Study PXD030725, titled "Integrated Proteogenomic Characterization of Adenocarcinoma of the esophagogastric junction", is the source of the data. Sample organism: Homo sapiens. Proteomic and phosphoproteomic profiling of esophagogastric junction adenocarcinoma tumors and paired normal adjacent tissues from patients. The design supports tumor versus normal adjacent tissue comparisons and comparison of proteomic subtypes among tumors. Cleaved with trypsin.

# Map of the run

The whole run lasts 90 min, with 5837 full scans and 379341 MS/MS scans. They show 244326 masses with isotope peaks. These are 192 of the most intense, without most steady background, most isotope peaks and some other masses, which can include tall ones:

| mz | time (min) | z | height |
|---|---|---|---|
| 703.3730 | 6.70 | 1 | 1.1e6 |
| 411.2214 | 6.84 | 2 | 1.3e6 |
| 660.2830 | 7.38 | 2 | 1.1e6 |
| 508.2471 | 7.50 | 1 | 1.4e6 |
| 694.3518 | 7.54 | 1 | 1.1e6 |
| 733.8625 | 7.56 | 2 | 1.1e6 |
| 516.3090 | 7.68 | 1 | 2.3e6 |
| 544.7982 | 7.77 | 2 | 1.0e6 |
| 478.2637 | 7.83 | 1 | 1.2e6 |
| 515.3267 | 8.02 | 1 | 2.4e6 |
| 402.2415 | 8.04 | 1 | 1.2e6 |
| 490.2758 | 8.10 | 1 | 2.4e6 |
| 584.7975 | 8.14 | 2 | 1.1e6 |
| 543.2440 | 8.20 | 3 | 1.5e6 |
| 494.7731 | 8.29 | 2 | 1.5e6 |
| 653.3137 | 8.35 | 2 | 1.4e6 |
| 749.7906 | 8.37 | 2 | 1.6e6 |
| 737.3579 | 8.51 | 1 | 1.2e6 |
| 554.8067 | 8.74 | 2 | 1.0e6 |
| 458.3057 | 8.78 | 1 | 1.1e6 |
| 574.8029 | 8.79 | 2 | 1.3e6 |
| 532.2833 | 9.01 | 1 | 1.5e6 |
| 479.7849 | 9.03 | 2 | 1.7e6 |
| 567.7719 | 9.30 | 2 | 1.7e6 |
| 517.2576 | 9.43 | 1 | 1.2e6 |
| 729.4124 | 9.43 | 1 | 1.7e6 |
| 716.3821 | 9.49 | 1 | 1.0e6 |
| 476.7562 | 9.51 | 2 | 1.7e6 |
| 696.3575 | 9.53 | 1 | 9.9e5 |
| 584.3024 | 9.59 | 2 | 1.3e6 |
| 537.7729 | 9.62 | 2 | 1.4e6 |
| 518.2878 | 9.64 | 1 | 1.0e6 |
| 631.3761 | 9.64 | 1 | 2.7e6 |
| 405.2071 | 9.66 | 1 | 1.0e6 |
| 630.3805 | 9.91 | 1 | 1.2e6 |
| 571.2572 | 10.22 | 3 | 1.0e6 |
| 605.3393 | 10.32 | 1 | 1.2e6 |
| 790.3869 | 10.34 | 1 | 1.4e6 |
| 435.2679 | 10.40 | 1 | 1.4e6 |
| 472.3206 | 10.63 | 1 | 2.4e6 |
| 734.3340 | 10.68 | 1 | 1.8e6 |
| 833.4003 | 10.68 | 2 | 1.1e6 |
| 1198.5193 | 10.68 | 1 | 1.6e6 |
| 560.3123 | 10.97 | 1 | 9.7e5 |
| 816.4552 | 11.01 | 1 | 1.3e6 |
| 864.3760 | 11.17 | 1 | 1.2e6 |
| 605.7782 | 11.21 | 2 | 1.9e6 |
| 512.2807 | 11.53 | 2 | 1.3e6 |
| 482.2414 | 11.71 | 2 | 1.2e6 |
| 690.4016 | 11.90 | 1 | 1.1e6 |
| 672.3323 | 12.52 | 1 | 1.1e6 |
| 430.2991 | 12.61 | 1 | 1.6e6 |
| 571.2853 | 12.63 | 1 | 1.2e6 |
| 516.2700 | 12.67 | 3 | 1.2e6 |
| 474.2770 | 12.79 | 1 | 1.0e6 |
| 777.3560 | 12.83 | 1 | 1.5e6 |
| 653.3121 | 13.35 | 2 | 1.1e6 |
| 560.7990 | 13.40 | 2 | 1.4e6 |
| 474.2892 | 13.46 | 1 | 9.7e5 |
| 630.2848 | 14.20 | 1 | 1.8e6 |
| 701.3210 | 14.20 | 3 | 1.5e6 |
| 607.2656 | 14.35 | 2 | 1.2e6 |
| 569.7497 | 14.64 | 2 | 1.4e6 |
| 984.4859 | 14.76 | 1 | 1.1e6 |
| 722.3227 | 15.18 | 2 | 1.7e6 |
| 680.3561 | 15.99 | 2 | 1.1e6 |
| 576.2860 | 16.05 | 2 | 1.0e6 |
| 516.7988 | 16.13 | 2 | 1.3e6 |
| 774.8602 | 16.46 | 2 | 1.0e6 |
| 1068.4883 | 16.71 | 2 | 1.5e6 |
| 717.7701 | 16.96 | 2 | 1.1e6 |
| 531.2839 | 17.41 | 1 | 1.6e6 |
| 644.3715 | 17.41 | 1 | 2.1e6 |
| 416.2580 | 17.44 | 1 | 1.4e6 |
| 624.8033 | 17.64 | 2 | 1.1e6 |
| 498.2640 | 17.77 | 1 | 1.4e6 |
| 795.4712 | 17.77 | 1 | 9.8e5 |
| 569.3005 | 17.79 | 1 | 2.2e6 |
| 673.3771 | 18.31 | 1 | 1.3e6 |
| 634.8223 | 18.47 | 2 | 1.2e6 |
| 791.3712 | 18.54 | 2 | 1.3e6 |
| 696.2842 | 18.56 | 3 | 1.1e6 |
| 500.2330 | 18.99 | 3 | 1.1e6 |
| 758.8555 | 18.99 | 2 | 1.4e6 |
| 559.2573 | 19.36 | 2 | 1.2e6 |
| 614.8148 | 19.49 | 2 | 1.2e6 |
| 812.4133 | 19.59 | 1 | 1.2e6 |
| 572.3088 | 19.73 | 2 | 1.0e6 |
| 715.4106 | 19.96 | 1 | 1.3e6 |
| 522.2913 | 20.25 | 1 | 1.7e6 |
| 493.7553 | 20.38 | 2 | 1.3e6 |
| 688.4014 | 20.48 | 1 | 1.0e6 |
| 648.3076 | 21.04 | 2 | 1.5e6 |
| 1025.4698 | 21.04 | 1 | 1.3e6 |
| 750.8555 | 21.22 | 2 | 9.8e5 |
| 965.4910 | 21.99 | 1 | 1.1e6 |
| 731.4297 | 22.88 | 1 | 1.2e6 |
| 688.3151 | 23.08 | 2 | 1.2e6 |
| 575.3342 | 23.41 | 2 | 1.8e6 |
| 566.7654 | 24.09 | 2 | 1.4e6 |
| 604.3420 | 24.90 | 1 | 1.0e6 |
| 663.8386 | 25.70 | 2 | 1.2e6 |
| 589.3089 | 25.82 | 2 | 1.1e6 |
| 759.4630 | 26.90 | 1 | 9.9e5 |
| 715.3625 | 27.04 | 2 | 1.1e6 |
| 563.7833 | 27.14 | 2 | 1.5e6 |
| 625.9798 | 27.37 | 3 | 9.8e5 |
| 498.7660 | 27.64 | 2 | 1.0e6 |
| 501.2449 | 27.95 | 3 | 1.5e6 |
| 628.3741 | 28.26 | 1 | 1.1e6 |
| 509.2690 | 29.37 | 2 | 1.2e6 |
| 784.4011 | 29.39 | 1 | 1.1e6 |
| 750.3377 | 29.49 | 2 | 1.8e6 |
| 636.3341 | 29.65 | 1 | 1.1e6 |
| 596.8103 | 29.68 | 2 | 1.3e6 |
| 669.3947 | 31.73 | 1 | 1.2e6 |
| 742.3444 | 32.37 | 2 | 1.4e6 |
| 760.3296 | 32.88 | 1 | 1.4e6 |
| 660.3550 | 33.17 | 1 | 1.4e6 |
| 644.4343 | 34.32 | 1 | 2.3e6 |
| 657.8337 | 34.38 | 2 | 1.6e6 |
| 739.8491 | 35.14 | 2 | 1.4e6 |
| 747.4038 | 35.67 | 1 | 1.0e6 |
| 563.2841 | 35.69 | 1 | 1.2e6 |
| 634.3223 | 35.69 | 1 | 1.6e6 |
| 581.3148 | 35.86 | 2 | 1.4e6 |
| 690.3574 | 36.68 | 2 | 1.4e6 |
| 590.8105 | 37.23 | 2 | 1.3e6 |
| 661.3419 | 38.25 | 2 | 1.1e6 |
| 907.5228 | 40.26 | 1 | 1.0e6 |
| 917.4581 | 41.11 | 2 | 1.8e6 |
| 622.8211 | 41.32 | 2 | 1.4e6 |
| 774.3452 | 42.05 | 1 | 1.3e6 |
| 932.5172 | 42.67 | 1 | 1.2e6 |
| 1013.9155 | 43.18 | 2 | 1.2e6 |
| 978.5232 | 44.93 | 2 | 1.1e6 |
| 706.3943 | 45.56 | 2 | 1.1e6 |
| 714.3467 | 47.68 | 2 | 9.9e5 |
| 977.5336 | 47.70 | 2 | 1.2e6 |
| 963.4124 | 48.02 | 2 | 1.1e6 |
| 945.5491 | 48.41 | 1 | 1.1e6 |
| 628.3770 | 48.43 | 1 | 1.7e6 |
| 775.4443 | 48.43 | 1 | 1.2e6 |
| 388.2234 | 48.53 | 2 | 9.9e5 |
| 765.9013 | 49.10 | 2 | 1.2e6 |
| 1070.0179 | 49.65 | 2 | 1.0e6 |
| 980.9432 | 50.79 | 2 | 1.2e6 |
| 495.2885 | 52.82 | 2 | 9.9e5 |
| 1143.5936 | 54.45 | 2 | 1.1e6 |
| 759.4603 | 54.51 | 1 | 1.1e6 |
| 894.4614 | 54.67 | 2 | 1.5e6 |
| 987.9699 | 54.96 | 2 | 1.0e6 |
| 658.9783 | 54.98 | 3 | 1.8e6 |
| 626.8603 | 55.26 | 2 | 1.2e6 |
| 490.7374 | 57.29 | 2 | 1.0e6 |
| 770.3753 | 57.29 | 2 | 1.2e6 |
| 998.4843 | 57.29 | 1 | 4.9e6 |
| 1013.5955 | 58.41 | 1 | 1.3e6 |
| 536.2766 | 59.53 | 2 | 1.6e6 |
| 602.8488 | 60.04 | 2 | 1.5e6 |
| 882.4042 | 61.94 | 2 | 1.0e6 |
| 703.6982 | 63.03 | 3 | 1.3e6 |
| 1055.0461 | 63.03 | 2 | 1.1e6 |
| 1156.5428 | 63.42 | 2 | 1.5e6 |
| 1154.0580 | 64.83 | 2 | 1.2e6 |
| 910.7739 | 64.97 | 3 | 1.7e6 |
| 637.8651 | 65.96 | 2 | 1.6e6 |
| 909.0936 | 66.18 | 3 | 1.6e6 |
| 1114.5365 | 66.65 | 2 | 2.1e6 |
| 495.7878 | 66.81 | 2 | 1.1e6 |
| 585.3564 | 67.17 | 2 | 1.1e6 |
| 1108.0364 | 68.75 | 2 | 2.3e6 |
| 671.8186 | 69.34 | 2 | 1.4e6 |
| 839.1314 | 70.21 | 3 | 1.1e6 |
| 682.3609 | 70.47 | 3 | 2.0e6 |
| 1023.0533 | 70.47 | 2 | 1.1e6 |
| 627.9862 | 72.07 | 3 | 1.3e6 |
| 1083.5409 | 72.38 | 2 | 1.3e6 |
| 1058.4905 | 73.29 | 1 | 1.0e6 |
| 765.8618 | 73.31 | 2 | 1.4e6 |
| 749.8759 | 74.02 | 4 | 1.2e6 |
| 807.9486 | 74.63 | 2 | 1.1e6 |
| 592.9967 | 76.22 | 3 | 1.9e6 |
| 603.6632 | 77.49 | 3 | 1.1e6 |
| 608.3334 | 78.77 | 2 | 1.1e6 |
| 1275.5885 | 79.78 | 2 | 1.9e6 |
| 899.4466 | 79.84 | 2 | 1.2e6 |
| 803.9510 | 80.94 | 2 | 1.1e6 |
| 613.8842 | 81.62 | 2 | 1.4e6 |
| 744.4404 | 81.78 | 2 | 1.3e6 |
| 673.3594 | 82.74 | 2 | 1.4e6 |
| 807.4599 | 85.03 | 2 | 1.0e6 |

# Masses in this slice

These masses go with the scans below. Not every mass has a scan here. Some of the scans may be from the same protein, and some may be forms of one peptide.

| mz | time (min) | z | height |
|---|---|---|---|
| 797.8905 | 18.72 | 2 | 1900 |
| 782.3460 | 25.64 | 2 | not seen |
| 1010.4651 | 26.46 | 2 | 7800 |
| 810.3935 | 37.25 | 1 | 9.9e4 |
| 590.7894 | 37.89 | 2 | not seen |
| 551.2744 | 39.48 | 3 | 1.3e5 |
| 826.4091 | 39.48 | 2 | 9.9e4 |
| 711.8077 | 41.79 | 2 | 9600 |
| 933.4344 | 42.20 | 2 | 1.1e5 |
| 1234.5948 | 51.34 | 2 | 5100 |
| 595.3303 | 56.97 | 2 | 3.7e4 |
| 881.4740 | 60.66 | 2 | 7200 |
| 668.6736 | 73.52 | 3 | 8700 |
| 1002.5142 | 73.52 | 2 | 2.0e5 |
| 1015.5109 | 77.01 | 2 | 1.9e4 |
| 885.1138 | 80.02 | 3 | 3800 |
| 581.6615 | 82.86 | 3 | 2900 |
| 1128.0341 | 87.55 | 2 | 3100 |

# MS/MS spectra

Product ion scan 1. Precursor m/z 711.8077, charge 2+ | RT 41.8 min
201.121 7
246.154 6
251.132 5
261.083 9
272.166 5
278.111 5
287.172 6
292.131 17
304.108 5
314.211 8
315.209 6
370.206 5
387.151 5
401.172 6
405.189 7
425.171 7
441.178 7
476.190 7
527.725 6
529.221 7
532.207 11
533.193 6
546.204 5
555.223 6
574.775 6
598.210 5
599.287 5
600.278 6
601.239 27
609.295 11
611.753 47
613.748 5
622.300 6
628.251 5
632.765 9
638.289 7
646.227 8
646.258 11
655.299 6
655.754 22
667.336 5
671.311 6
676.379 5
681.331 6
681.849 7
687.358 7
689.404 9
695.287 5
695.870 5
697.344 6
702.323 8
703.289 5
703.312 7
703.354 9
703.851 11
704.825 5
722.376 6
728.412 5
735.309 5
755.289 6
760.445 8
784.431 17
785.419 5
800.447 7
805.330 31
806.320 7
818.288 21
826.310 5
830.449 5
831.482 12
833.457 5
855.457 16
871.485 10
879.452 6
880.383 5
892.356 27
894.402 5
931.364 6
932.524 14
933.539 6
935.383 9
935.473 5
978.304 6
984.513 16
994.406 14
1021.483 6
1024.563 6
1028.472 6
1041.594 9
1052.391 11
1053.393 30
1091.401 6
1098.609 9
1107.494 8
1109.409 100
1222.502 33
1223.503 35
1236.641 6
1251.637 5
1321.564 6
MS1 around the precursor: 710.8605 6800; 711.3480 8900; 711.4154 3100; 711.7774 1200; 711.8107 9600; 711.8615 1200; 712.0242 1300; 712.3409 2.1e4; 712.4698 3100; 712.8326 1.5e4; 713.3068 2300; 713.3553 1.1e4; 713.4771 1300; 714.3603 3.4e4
Putative peptide: TVIGC(+57.02)SGFHGDC(+57.02)L
Confidence: very high
Competing matches: nothing close
Fragment ions: y10 = 1109.409, y11++ = 611.753, y11 13C = 1223.503, y11 = 1222.502, y7 = 805.330, y5 = 601.239, y8 = 892.356, y2 = 292.131, b12++ = 646.258, y9 = 1052.391, b3 = 314.211, b2 = 201.121, y12 = 1321.564, b6-H2O = 600.278, y10-H2O = 1091.401, precursor-NH3++ = 703.289, y10-H2O++ = 546.204

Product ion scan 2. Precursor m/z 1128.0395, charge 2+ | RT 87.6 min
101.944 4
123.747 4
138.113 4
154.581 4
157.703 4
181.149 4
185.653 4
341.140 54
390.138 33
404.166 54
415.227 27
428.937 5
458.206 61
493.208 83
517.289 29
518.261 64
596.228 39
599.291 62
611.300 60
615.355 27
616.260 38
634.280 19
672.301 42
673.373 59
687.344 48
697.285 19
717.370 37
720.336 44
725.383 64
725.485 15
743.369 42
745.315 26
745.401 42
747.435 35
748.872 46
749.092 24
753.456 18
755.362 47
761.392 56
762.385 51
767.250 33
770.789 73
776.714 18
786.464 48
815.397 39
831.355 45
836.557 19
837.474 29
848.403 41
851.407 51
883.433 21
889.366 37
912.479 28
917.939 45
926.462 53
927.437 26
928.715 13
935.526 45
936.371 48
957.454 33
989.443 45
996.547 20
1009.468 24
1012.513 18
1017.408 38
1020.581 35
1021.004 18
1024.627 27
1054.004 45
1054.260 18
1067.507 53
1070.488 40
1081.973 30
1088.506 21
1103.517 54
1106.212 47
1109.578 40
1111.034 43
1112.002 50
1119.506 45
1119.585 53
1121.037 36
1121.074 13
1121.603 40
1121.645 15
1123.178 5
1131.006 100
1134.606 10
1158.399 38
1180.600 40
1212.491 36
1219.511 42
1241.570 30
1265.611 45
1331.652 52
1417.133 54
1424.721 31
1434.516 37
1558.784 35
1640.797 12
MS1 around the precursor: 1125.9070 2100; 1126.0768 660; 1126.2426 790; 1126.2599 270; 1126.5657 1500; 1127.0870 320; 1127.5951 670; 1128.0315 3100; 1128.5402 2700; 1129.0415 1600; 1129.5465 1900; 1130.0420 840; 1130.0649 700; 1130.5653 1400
Putative peptide: GSSATPDQSLMC(+57.02)SFLQLIGDK
Confidence: high
Competing matches: nothing close
Fragment ions: y16++ = 926.462, y7 = 786.464, precursor-NH3++ = 1119.506, b9 = 831.355, y16-NH3++ = 917.939, y10 = 1180.600, b7 = 616.260, y9 = 1020.581, y12 = 1424.721, y4-NH3 = 415.227, y18++ = 1012.513

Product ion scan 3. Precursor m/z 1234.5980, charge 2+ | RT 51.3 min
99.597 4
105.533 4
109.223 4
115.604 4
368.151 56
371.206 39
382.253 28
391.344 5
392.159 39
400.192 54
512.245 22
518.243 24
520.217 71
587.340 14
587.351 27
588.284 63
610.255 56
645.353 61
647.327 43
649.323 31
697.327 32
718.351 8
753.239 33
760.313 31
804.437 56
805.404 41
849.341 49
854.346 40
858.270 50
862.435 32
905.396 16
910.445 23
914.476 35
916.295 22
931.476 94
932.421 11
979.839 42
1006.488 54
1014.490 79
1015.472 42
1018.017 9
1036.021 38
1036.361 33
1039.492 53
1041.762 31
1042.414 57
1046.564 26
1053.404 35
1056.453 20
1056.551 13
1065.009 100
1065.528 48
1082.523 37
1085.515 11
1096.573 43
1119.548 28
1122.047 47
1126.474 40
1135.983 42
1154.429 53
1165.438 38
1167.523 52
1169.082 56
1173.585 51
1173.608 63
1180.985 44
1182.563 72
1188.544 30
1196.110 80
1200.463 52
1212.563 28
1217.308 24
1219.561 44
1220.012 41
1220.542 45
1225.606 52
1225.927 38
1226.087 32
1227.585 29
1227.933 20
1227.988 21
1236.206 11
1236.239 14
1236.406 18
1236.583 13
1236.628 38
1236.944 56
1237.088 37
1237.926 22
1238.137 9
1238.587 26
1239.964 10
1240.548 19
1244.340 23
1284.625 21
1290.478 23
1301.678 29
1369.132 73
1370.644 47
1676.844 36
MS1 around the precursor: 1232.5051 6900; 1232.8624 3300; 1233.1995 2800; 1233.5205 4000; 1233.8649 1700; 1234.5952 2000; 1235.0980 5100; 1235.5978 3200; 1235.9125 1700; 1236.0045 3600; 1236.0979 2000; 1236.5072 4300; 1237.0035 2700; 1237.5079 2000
Putative peptide: AAAQGPEGDIQEQELQSEELGLR
Confidence: low
Competing matches: nothing close
Fragment ions: y8 = 931.476, y10 = 1173.608, b12 = 1167.523, precursor-H2O++ = 1225.606, precursor-NH3++ = 1226.087, y11 = 1301.678, y5 = 587.351, y11-NH3 = 1284.625

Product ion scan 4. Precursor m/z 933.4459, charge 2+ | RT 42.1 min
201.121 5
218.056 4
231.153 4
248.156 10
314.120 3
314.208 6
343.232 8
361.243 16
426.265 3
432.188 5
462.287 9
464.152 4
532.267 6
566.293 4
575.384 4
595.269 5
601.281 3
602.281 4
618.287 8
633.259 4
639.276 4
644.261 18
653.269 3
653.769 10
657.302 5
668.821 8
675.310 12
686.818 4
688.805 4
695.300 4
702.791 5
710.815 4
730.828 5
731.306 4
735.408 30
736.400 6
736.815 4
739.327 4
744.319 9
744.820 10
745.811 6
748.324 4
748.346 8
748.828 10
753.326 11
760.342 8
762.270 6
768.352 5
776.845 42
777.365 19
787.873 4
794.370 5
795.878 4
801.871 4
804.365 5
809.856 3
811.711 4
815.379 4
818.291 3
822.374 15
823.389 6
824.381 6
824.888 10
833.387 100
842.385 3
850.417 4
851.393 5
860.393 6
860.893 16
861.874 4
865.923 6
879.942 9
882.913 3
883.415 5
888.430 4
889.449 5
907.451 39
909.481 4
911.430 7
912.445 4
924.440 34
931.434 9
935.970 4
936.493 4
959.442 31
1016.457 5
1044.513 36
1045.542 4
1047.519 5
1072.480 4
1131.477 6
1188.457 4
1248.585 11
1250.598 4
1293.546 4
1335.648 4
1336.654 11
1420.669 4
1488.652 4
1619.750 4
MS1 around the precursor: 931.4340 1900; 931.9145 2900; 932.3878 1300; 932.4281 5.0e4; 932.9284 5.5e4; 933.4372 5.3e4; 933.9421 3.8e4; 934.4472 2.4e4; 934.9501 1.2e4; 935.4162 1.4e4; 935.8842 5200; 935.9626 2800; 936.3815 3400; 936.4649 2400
Relative to scan 1, this peptide measures about 443.28 Da heavier. Recurring here: scan 1's b2 and b3. Shifted by that mass, divided by the ion's charge: that scan's y2 to 735.408 (y6 here), y5 to 1044.513 (y9 here), y7 to 1248.585 (y11 here), y8 to 1335.648 (y12 here), y11++ to 833.387 (y15++ here).
Putative peptide: TVIGC(+57.02)SGFHGDC(+57.02)LTLTK
Confidence: very high
Competing matches: nothing close
Fragment ions: y15++ = 833.387, y14++ = 776.845, y8 = 907.451, y9 = 1044.513, precursor-H2O++ = 924.440, b9 = 959.442, y6 = 735.408, y3 = 361.243, b8 = 822.374, b7 = 675.310, b14++ = 753.326, y11 = 1248.585, y2 = 248.156, y15-NH3++ = 824.888, b14-H2O++ 13C = 744.820, b14-H2O++ = 744.319, y4 = 462.287, y13++ = 748.346, b6 = 618.287, y3-H2O = 343.232, b11 = 1131.477, b16++ = 860.393, b3 = 314.208, y15-H2O++ = 824.381, b8-H2O = 804.365, b7-H2O = 657.302, b10 = 1016.457, y8-H2O = 889.449, b2 = 201.121, b16-H2O++ = 851.393, y16++ 13C = 883.415, y12 = 1335.648, y7 = 850.417, y13-H2O++ = 739.327, y5 = 575.384, y16++ = 882.913, b15++ = 809.856

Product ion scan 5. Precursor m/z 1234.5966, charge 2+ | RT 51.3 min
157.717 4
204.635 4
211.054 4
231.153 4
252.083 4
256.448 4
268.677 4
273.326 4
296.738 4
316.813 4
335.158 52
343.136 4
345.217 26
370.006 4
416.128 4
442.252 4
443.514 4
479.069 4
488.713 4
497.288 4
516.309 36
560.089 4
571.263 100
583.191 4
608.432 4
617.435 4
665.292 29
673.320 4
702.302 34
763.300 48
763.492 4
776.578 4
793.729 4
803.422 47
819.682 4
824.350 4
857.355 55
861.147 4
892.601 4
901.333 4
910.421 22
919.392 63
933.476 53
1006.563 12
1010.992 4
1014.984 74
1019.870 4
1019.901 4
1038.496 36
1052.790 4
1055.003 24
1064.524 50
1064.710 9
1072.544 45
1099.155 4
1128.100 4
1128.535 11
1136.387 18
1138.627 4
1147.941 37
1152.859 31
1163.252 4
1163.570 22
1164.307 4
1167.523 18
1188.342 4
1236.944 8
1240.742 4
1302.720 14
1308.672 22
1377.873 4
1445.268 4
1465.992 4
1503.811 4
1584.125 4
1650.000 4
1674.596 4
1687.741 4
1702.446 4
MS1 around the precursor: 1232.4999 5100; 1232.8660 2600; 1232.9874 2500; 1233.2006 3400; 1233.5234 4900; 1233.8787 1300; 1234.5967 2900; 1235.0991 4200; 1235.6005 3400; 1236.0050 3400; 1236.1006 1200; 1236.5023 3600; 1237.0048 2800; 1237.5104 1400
Putative peptide: AAAQGPEGDIQEQELQSEELGLR
Confidence: low
Competing matches: nothing close
Fragment ions: y7 = 803.422, b11 = 1038.496, b8-NH3 = 665.292, y19-H2O++ = 1055.003, b10 = 910.421, y21++ = 1163.570, b12 = 1167.523

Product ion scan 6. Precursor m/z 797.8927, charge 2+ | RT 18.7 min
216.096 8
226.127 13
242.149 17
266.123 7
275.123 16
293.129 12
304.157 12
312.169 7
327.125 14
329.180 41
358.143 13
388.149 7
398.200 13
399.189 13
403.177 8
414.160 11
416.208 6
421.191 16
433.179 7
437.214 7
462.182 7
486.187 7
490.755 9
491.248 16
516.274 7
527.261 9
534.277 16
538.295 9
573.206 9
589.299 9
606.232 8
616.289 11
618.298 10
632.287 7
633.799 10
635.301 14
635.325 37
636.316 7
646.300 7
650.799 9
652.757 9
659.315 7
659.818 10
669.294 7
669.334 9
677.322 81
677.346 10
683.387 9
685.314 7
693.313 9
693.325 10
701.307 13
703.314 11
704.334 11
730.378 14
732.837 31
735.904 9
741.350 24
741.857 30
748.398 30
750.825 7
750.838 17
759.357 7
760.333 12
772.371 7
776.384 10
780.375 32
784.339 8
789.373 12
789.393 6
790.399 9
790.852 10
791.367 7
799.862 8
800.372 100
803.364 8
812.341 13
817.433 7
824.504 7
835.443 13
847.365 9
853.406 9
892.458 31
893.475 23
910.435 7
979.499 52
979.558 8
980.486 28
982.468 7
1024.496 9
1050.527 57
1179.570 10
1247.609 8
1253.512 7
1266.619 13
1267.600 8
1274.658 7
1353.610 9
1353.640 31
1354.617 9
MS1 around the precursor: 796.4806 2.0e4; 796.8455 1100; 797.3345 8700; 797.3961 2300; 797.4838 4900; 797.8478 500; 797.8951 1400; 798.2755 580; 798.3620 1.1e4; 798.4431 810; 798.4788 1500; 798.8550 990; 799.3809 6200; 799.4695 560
Putative peptide: IQSSEASGSLTLQHH
Confidence: very high
Competing matches: nothing close
Fragment ions: y13++ = 677.322, y10 = 1050.527, y9 = 979.499, b3 = 329.180, y5 = 635.325, y14-NH3++ = 732.837, y8 = 892.458, y13 = 1353.640, y14++ 13C = 741.857, y6 = 748.398, y14++ = 741.350, b2 = 242.149, y4 = 534.277, y3 = 421.191, y2-H2O = 275.123, b4-H2O = 398.200, y12 = 1266.619, y7 = 835.443, b4-NH3 = 399.189, b8 = 760.333, precursor-NH3++ = 789.373, y2 = 293.129, b6 = 616.289, b7 = 703.314, y11 = 1179.570, y12++ = 633.799, y5-NH3 = 618.298, b9 = 847.365, int QS = 216.096, y7-H2O = 817.433, int QH = 266.123, b7-H2O = 685.314, b4 = 416.208

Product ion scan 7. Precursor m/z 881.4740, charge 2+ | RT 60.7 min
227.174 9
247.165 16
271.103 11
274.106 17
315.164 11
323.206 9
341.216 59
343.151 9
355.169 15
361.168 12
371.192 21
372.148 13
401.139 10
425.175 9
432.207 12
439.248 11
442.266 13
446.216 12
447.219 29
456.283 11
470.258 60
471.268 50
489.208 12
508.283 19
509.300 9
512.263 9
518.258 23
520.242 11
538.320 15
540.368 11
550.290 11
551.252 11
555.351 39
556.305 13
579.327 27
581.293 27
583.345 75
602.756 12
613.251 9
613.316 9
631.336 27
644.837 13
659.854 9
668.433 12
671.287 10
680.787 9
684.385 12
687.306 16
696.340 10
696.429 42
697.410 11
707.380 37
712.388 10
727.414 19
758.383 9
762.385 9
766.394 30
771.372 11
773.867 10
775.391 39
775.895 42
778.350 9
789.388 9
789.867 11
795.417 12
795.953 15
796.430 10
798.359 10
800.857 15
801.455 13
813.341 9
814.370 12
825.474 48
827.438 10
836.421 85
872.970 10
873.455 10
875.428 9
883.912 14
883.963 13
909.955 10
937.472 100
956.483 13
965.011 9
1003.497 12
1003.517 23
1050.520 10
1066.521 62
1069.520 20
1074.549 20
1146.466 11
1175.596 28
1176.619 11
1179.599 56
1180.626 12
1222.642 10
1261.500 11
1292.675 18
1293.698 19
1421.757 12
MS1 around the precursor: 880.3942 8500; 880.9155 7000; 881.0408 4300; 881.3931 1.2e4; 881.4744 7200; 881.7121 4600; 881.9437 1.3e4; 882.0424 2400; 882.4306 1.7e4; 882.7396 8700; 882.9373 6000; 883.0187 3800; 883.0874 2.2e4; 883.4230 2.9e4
Putative peptide: IVQELLETEQAYVAR
Confidence: very high
Competing matches: nothing close
Fragment ions: y8 = 937.472, y7 = 836.421, b5 = 583.345, y9 = 1066.521, b4 = 470.258, b3 = 341.216, y10 = 1179.599, b7 = 825.474, b6 = 696.429, y13++ 13C = 775.895, a5 = 555.351, y13++ = 775.391, y6 = 707.380, y13-H2O++ = 766.394, y5 = 579.327, y10-H2O++ = 581.293, int QEL = 371.192, y4 = 508.283, y11 = 1292.675, a4 = 442.266, a6 = 668.433, precursor-NH3++ = 872.970, int LL = 227.174, b3-H2O = 323.206

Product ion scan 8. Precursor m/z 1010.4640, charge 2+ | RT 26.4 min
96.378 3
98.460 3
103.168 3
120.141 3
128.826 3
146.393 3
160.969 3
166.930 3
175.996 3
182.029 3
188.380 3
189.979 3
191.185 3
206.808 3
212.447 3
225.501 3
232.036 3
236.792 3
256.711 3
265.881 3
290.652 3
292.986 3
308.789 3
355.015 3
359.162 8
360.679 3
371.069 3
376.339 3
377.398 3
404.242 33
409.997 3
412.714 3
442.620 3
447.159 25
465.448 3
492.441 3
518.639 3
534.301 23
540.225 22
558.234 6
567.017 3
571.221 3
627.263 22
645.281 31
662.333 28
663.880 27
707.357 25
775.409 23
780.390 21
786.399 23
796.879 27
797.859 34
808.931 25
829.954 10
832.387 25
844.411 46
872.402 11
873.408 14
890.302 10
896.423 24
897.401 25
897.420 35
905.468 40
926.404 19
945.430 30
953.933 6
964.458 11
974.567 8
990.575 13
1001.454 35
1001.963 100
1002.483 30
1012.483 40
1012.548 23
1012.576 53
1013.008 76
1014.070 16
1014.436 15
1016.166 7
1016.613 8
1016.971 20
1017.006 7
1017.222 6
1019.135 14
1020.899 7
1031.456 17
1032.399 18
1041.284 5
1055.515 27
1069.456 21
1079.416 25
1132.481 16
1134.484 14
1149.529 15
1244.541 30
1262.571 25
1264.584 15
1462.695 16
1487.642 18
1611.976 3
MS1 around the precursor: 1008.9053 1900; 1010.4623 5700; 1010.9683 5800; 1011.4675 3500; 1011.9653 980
Putative peptide: IDEAESLNDEELEEKEK
Confidence: very high
Competing matches: nothing close
Fragment ions: precursor-NH3++ = 1001.963, a8 = 844.411, precursor-H2O++ = 1001.454, b6 = 645.281, y10-H2O = 1244.541, y5 = 662.333, y10 = 1262.571, y15++ = 896.423, y6 = 775.409, b5-H2O = 540.225, b6-H2O = 627.263, b13 = 1487.642, y12 = 1462.695, b8 = 872.402, y16++ = 953.933, b5 = 558.234

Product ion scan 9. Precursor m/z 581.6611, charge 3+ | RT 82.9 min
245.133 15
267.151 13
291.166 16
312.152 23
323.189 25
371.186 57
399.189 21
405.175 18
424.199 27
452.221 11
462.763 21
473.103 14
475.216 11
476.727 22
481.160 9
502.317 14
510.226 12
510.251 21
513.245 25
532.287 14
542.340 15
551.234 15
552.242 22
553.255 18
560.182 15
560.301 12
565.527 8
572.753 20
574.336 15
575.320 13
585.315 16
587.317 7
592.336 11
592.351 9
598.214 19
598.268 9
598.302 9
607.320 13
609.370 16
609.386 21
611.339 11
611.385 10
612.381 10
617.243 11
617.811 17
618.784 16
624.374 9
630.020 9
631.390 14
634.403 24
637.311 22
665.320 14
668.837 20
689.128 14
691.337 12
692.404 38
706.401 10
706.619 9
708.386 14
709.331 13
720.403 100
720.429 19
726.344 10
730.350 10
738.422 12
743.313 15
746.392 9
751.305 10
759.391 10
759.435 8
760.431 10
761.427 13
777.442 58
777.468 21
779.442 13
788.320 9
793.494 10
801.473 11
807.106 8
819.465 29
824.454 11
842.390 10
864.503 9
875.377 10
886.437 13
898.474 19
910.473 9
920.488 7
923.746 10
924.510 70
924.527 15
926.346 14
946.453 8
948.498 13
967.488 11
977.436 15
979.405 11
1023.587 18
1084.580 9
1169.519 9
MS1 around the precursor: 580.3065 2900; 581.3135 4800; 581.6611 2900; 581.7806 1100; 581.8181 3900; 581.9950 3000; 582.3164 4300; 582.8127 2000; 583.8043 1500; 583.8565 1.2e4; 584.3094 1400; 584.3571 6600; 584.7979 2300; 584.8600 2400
Putative peptide: LHLLDQVFFQELLK
Confidence: high
Competing matches: nothing close
Fragment ions: b6 = 720.403, y6 = 777.442, a6 = 692.404, b7 = 819.465, int FFQE = 552.242, y7++ = 462.763, int FQE = 405.175, y8 = 1023.587, y7 = 924.527, b5-H2O = 574.336, y4 = 502.317, y12-NH3++ = 738.422, b7-H2O = 801.473, y5-H2O = 612.381, y6-NH3 = 760.431, b5 = 592.351, y6-H2O = 759.435

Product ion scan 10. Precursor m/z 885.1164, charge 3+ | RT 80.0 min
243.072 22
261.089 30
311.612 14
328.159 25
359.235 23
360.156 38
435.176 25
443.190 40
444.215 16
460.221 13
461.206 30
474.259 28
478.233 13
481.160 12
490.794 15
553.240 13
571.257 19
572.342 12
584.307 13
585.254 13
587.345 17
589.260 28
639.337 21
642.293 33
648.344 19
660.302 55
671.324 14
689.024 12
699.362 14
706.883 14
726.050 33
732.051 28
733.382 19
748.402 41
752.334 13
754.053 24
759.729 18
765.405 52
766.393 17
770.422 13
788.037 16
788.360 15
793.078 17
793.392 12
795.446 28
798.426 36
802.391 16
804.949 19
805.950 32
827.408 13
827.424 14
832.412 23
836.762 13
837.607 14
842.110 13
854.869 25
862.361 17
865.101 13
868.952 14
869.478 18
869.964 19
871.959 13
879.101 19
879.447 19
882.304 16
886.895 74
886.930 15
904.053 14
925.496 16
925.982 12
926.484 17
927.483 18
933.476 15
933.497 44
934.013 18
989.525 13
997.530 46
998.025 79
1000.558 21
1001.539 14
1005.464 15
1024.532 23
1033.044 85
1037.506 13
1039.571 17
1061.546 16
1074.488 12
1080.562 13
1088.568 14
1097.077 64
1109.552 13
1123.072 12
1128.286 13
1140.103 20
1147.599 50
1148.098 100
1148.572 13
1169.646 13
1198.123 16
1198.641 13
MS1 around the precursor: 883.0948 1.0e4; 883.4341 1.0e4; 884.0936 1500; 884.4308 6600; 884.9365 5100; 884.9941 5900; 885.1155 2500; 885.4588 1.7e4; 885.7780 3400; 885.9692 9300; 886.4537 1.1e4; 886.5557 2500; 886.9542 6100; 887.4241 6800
Putative peptide: EMVTQAQQEITVQQLMAHLDAIR
Confidence: very high
Competing matches: nothing close
Fragment ions: y20++ 13C = 1148.098, y18++ = 1033.044, y17++ 13C = 998.025, y19++ = 1097.077, b6 = 660.302, y20+++ = 765.405, y20++ = 1147.599, y17++ = 997.530, y16++ = 933.497, y13++ = 748.402, b4-H2O = 443.190, b3 = 360.156, y21+++ = 798.426, b6-H2O = 642.293, b4 = 461.206, b2 = 261.089, y4 = 474.259, b5 = 589.260, y7 = 795.446, int QAQ = 328.159, y18-NH3++ = 1024.532, y3 = 359.235, y11-H2O++ = 639.337, y11++ = 648.344, precursor-NH3+++ = 879.447, precursor-H2O+++ = 879.101, b5-H2O = 571.257, y14++ = 804.949, y8 13C = 927.483, y15++ = 869.478, y5 = 587.345, y8 = 926.484, y9 = 1039.571, b7 = 788.360, y19-NH3++ = 1088.568, int MVTQ = 460.221

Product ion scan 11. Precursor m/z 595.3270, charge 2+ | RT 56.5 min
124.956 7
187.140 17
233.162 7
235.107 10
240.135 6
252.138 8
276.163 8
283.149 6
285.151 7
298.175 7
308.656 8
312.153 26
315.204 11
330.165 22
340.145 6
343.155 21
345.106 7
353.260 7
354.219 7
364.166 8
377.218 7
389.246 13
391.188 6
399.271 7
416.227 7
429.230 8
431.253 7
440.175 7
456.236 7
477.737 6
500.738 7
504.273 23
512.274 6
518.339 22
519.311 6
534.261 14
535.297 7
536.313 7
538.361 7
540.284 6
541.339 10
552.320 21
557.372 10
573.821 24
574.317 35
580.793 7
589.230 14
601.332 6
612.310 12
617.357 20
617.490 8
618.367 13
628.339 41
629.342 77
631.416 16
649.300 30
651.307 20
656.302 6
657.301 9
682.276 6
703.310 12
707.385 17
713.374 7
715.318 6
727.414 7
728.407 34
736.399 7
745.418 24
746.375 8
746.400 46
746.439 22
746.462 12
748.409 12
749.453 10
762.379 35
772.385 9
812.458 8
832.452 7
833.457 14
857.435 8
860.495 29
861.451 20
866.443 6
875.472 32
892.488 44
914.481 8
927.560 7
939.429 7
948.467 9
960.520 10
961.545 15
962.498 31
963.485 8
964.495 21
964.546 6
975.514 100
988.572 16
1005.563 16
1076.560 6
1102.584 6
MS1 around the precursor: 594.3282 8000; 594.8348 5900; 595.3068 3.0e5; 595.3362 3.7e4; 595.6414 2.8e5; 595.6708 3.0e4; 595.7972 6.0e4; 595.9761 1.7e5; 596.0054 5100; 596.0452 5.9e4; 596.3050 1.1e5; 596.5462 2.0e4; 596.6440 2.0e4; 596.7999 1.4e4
Putative peptide: SPLFQEVLTR
Confidence: high
Competing matches: nothing close
Fragment ions: y7 = 892.488, y6-NH3 = 728.407, y7-NH3 = 875.472, y6 = 745.418, y5 = 617.357, y8 = 1005.563, y3 = 389.246, y2 = 276.163, b8 = 914.481, b3 = 298.175, y6-H2O = 727.414

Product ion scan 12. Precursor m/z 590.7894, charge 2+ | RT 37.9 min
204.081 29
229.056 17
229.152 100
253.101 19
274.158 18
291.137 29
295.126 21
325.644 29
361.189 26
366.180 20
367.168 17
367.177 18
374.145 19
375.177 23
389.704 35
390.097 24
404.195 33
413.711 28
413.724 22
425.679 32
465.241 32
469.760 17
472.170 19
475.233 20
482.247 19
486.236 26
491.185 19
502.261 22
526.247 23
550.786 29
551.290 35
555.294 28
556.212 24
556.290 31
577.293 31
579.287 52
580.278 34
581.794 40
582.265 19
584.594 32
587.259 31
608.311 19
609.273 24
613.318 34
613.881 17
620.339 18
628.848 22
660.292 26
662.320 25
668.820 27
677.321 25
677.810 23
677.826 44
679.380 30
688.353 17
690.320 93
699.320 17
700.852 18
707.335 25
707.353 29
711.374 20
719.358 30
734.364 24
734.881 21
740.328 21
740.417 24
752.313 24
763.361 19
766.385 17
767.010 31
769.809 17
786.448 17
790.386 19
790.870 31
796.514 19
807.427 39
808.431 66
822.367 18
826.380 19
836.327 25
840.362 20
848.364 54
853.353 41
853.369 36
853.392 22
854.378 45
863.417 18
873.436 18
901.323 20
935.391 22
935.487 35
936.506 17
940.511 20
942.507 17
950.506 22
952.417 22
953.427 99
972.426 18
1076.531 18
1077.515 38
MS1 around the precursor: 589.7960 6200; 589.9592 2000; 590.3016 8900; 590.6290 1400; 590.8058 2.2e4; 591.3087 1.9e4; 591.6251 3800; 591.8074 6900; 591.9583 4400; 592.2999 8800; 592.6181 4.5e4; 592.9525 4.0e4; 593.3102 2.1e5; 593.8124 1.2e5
Putative peptide: NMQNVEHVPL
Confidence: moderate
Competing matches: nothing close
Fragment ions: y2 = 229.152, y7 = 807.427, b7 = 853.369, y8 = 935.487, b5 = 587.259, b7-NH3 = 836.327, b8-NH3 = 935.391, b8 = 952.417, precursor-NH3++ = 582.265, b3 = 374.145, y7-NH3 = 790.386

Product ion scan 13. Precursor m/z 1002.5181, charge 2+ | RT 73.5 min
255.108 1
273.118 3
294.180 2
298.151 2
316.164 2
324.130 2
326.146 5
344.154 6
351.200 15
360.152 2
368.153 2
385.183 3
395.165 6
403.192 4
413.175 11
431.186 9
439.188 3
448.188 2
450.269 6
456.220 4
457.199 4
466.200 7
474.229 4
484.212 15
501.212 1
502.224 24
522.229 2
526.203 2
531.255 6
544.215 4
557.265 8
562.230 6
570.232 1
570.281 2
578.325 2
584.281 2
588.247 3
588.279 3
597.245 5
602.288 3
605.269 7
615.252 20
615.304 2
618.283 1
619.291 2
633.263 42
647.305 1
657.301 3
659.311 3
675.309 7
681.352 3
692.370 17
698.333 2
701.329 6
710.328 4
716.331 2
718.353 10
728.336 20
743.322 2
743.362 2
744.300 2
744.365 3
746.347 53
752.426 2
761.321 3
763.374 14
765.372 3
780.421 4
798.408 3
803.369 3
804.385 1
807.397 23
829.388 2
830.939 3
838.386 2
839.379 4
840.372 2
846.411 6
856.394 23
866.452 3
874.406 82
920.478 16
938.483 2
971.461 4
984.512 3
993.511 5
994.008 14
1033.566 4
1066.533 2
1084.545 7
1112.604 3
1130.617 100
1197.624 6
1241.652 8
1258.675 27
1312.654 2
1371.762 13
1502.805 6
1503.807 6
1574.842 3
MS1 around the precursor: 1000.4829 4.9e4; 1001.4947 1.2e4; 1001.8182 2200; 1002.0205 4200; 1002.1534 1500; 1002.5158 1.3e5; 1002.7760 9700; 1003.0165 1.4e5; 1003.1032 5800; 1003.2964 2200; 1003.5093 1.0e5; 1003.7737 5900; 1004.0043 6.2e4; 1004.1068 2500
Putative peptide: AGGSASAMLQPLLDNQVGFK
Confidence: very high
Competing matches: nothing close
Fragment ions: y10 = 1130.617, b10 = 874.406, b9 = 746.347, b8 = 633.263, y11 = 1258.675, b7 = 502.224, b10-H2O = 856.394, y7 = 807.397, b9-H2O = 728.336, b8-H2O = 615.252, y6 = 692.370, y8 = 920.478, b7-H2O = 484.212, y3 = 351.200, precursor-NH3++ = 994.008, y12 = 1371.762, b6-H2O = 413.175, a9 = 718.353, b6 = 431.186, y11-NH3 = 1241.652, a8 = 605.269, b12 = 1084.545, a10 = 846.411, y4 = 450.269, y13 13C = 1503.807, b5 = 344.154, b13 = 1197.624, y13 = 1502.805, precursor-H2O++ = 993.511, b5-H2O = 326.146, y9 = 1033.566, a7 = 474.229, int DNQV = 457.199, a6 = 403.192, b11 = 971.461, int PLLDNQ = 681.352, y10-H2O = 1112.604, y15++ = 830.939, y16++ = 866.452, b4 = 273.118, y5 = 578.325, b14 = 1312.654, y2 = 294.180, y18++ = 938.483, b12-H2O = 1066.533, b4-H2O = 255.108

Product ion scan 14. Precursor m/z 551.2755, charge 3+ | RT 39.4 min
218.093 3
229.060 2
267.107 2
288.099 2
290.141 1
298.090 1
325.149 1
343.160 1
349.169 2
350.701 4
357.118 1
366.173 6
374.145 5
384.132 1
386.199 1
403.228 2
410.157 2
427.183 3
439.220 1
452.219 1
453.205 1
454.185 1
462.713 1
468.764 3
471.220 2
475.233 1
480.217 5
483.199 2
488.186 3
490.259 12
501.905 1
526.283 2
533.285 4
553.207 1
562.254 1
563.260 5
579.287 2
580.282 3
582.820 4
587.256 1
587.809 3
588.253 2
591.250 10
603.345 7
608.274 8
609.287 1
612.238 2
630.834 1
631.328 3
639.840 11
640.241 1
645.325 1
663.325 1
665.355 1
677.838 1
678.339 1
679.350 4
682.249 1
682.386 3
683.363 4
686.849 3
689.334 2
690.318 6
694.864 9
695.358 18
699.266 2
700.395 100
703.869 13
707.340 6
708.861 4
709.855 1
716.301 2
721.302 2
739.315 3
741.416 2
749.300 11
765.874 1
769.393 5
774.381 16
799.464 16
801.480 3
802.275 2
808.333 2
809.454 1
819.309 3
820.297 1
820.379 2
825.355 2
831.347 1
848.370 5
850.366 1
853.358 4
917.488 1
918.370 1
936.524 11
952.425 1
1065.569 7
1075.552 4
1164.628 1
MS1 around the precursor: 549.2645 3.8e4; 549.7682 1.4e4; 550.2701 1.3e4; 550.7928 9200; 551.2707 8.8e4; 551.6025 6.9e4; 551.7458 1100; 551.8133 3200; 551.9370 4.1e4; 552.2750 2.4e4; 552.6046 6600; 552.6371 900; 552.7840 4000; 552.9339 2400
Putative peptide: NMQNVEHVPLSLDR
Confidence: very high
Competing matches: nothing close
Fragment ions: y6 = 700.395, y12-NH3++ = 695.358, y7 = 799.464, y12++ = 703.869, y4 = 490.259, y11++ = 639.840, y8 = 936.524, y12-H2O++ = 694.864, y9 = 1065.569, y5 = 603.345, int VEH = 366.173, int NVEH = 480.217, b3 = 374.145, y13++ = 769.393, y6-NH3 = 683.363, b7 = 853.358, y6++ = 350.701, y9++ = 533.285, y10++ = 582.820, b7++ = 427.183, y6-H2O = 682.386, y8++ = 468.764, b4 = 488.186, a2 = 218.093, y11-NH3++ = 631.328, int PLSLD = 526.283, int EH = 267.107, b2-NH3 = 229.060, b6 = 716.301, int QNVE = 471.220, b6-NH3 = 699.266, y3 = 403.228, b5 = 587.256, b8 = 952.425, y11-H2O++ = 630.834, int NVE = 343.160, y2 = 290.141, y10 = 1164.628, y3-NH3 = 386.199, b3-NH3 = 357.118, int NVE-H2O = 325.149

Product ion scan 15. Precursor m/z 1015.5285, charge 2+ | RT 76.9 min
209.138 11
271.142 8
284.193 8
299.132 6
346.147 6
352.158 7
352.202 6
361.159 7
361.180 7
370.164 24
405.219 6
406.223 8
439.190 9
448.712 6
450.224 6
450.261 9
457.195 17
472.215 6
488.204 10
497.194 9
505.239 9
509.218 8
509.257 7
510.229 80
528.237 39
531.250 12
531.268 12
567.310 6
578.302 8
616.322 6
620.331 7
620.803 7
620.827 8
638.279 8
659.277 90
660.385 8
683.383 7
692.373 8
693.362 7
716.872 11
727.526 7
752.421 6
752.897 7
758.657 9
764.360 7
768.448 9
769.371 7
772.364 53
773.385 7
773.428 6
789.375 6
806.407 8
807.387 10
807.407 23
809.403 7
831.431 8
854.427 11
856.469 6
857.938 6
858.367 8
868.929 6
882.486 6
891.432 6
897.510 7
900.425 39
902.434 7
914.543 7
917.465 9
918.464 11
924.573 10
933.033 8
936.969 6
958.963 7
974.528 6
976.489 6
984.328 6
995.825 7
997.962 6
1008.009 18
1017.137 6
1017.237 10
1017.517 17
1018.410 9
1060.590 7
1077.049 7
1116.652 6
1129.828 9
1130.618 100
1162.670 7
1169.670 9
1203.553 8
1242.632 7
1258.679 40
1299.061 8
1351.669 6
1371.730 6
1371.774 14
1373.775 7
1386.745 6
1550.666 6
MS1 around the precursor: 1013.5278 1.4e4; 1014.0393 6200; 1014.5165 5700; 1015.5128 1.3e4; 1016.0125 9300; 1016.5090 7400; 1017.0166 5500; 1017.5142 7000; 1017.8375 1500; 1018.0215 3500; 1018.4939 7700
Putative peptide: (+26.02)-AGGSASAMLQPLLDNQVGFK
Confidence: low
Competing matches: nothing close
Fragment ions: y10 = 1130.618, b8 = 659.277, b7-H2O = 510.229, b9 = 772.364, y11 = 1258.679, b7 = 528.237, b10 = 900.425, y7 = 807.407, b6 = 457.195, y12 = 1371.774, b6-H2O = 439.190, y11-H2O++ = 620.827, a4 = 271.142, y6 = 692.373, b5-H2O = 352.158, b4 = 299.132, y16-NH3++ = 857.938, y7-H2O = 789.375

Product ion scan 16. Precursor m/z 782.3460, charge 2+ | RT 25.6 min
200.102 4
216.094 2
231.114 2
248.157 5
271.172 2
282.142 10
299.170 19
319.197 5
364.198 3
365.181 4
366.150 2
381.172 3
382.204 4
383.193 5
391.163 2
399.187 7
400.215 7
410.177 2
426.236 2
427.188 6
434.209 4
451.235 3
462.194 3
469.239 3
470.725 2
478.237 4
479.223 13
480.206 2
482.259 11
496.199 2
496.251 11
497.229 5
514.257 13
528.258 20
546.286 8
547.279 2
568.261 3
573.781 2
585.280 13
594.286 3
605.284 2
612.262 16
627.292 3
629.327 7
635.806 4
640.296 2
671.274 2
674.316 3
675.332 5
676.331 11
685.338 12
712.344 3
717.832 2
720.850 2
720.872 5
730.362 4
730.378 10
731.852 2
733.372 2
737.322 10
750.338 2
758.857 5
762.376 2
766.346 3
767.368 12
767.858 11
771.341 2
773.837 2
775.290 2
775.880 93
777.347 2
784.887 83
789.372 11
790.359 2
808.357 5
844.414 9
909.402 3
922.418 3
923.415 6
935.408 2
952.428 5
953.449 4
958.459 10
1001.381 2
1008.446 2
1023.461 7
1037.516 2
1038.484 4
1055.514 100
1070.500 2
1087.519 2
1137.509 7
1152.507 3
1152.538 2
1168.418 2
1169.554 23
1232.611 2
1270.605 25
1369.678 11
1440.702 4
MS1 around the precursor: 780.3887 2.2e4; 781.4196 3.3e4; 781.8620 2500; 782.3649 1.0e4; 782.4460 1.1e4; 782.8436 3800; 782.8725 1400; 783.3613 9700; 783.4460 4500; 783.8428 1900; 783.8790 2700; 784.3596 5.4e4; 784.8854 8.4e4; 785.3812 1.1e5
Putative peptide: (-17.03)-QDSINAYNEPNSTK
Confidence: high
Competing matches: nothing close
Fragment ions: b6 = 612.262, y7 = 789.372, y5 = 546.286, y9 = 1023.461, a4 = 399.187, y10 = 1137.509, b4 = 427.188, y8 = 952.428, y6 = 675.332, y2 = 248.157, y13-H2O++ = 717.832, precursor-NH3++ = 773.837, b9-NH3 = 1001.381, y8-NH3 = 935.408, y11-H2O = 1232.611

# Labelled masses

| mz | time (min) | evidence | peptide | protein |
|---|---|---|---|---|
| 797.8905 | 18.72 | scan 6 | IQSSEASGSLTLQHH | FGD2 |
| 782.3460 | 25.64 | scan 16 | (-17.03)-QDSINAYNEPNSTK | SMARCA5 |
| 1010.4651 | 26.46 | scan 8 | IDEAESLNDEELEEKEK | SMARCA5 |
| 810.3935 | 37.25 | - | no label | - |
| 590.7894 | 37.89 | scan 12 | NMQNVEHVPL (uncertain) | PSMB1, if the peptide is right |
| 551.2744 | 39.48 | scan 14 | NMQNVEHVPLSLDR | PSMB1 |
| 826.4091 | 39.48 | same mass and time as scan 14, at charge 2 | NMQNVEHVPLSLDR | PSMB1 |
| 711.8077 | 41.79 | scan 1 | TVIGC(+57.02)SGFHGDC(+57.02)L | PSMB1 |
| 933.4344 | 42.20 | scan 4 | TVIGC(+57.02)SGFHGDC(+57.02)LTLTK | PSMB1 |
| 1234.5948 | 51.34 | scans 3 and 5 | AAAQGPEGDIQEQELQSEELGLR (uncertain) | FGD2, if the peptide is right |
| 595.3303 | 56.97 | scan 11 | SPLFQEVLTR | FGD2 |
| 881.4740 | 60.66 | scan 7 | IVQELLETEQAYVAR | FGD2 |
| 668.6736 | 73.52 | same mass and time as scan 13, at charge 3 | AGGSASAMLQPLLDNQVGFK | PSMB1 |
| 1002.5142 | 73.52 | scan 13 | AGGSASAMLQPLLDNQVGFK | PSMB1 |
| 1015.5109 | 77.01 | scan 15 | (+26.02)-AGGSASAMLQPLLDNQVGFK (only a guess) | PSMB1, if the peptide is right |
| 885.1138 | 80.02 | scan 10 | EMVTQAQQEITVQQLMAHLDAIR | CCDC90B |
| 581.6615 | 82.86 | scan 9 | LHLLDQVFFQELLK | FGD2 |
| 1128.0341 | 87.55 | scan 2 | GSSATPDQSLMC(+57.02)SFLQLIGDK | FGD2 |

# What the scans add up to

- Scans 1, 4, 13 and 14: 4 peptides of Proteasome subunit beta type-1 (PSMB1, P20618). These scans cover residues 78-94 and 165-198 of its 241 residues. Scans 12 and 15 may belong here too.
- Scans 2, 6, 7, 9 and 11: 5 peptides of FYVE, RhoGEF and PH domain-containing protein 2 (FGD2, Q7Z6J4). These scans cover residues 106-134, 217-241 and 537-557 of its 655 residues. Scans 3 and 5 may belong here too.
- Scans 8 and 16: 2 peptides of SWI/SNF-related matrix-associated actin-dependent regulator of chromatin subfamily A member 5 (SMARCA5, O60264). These scans cover residues 539-552 and 820-836 of its 1052 residues.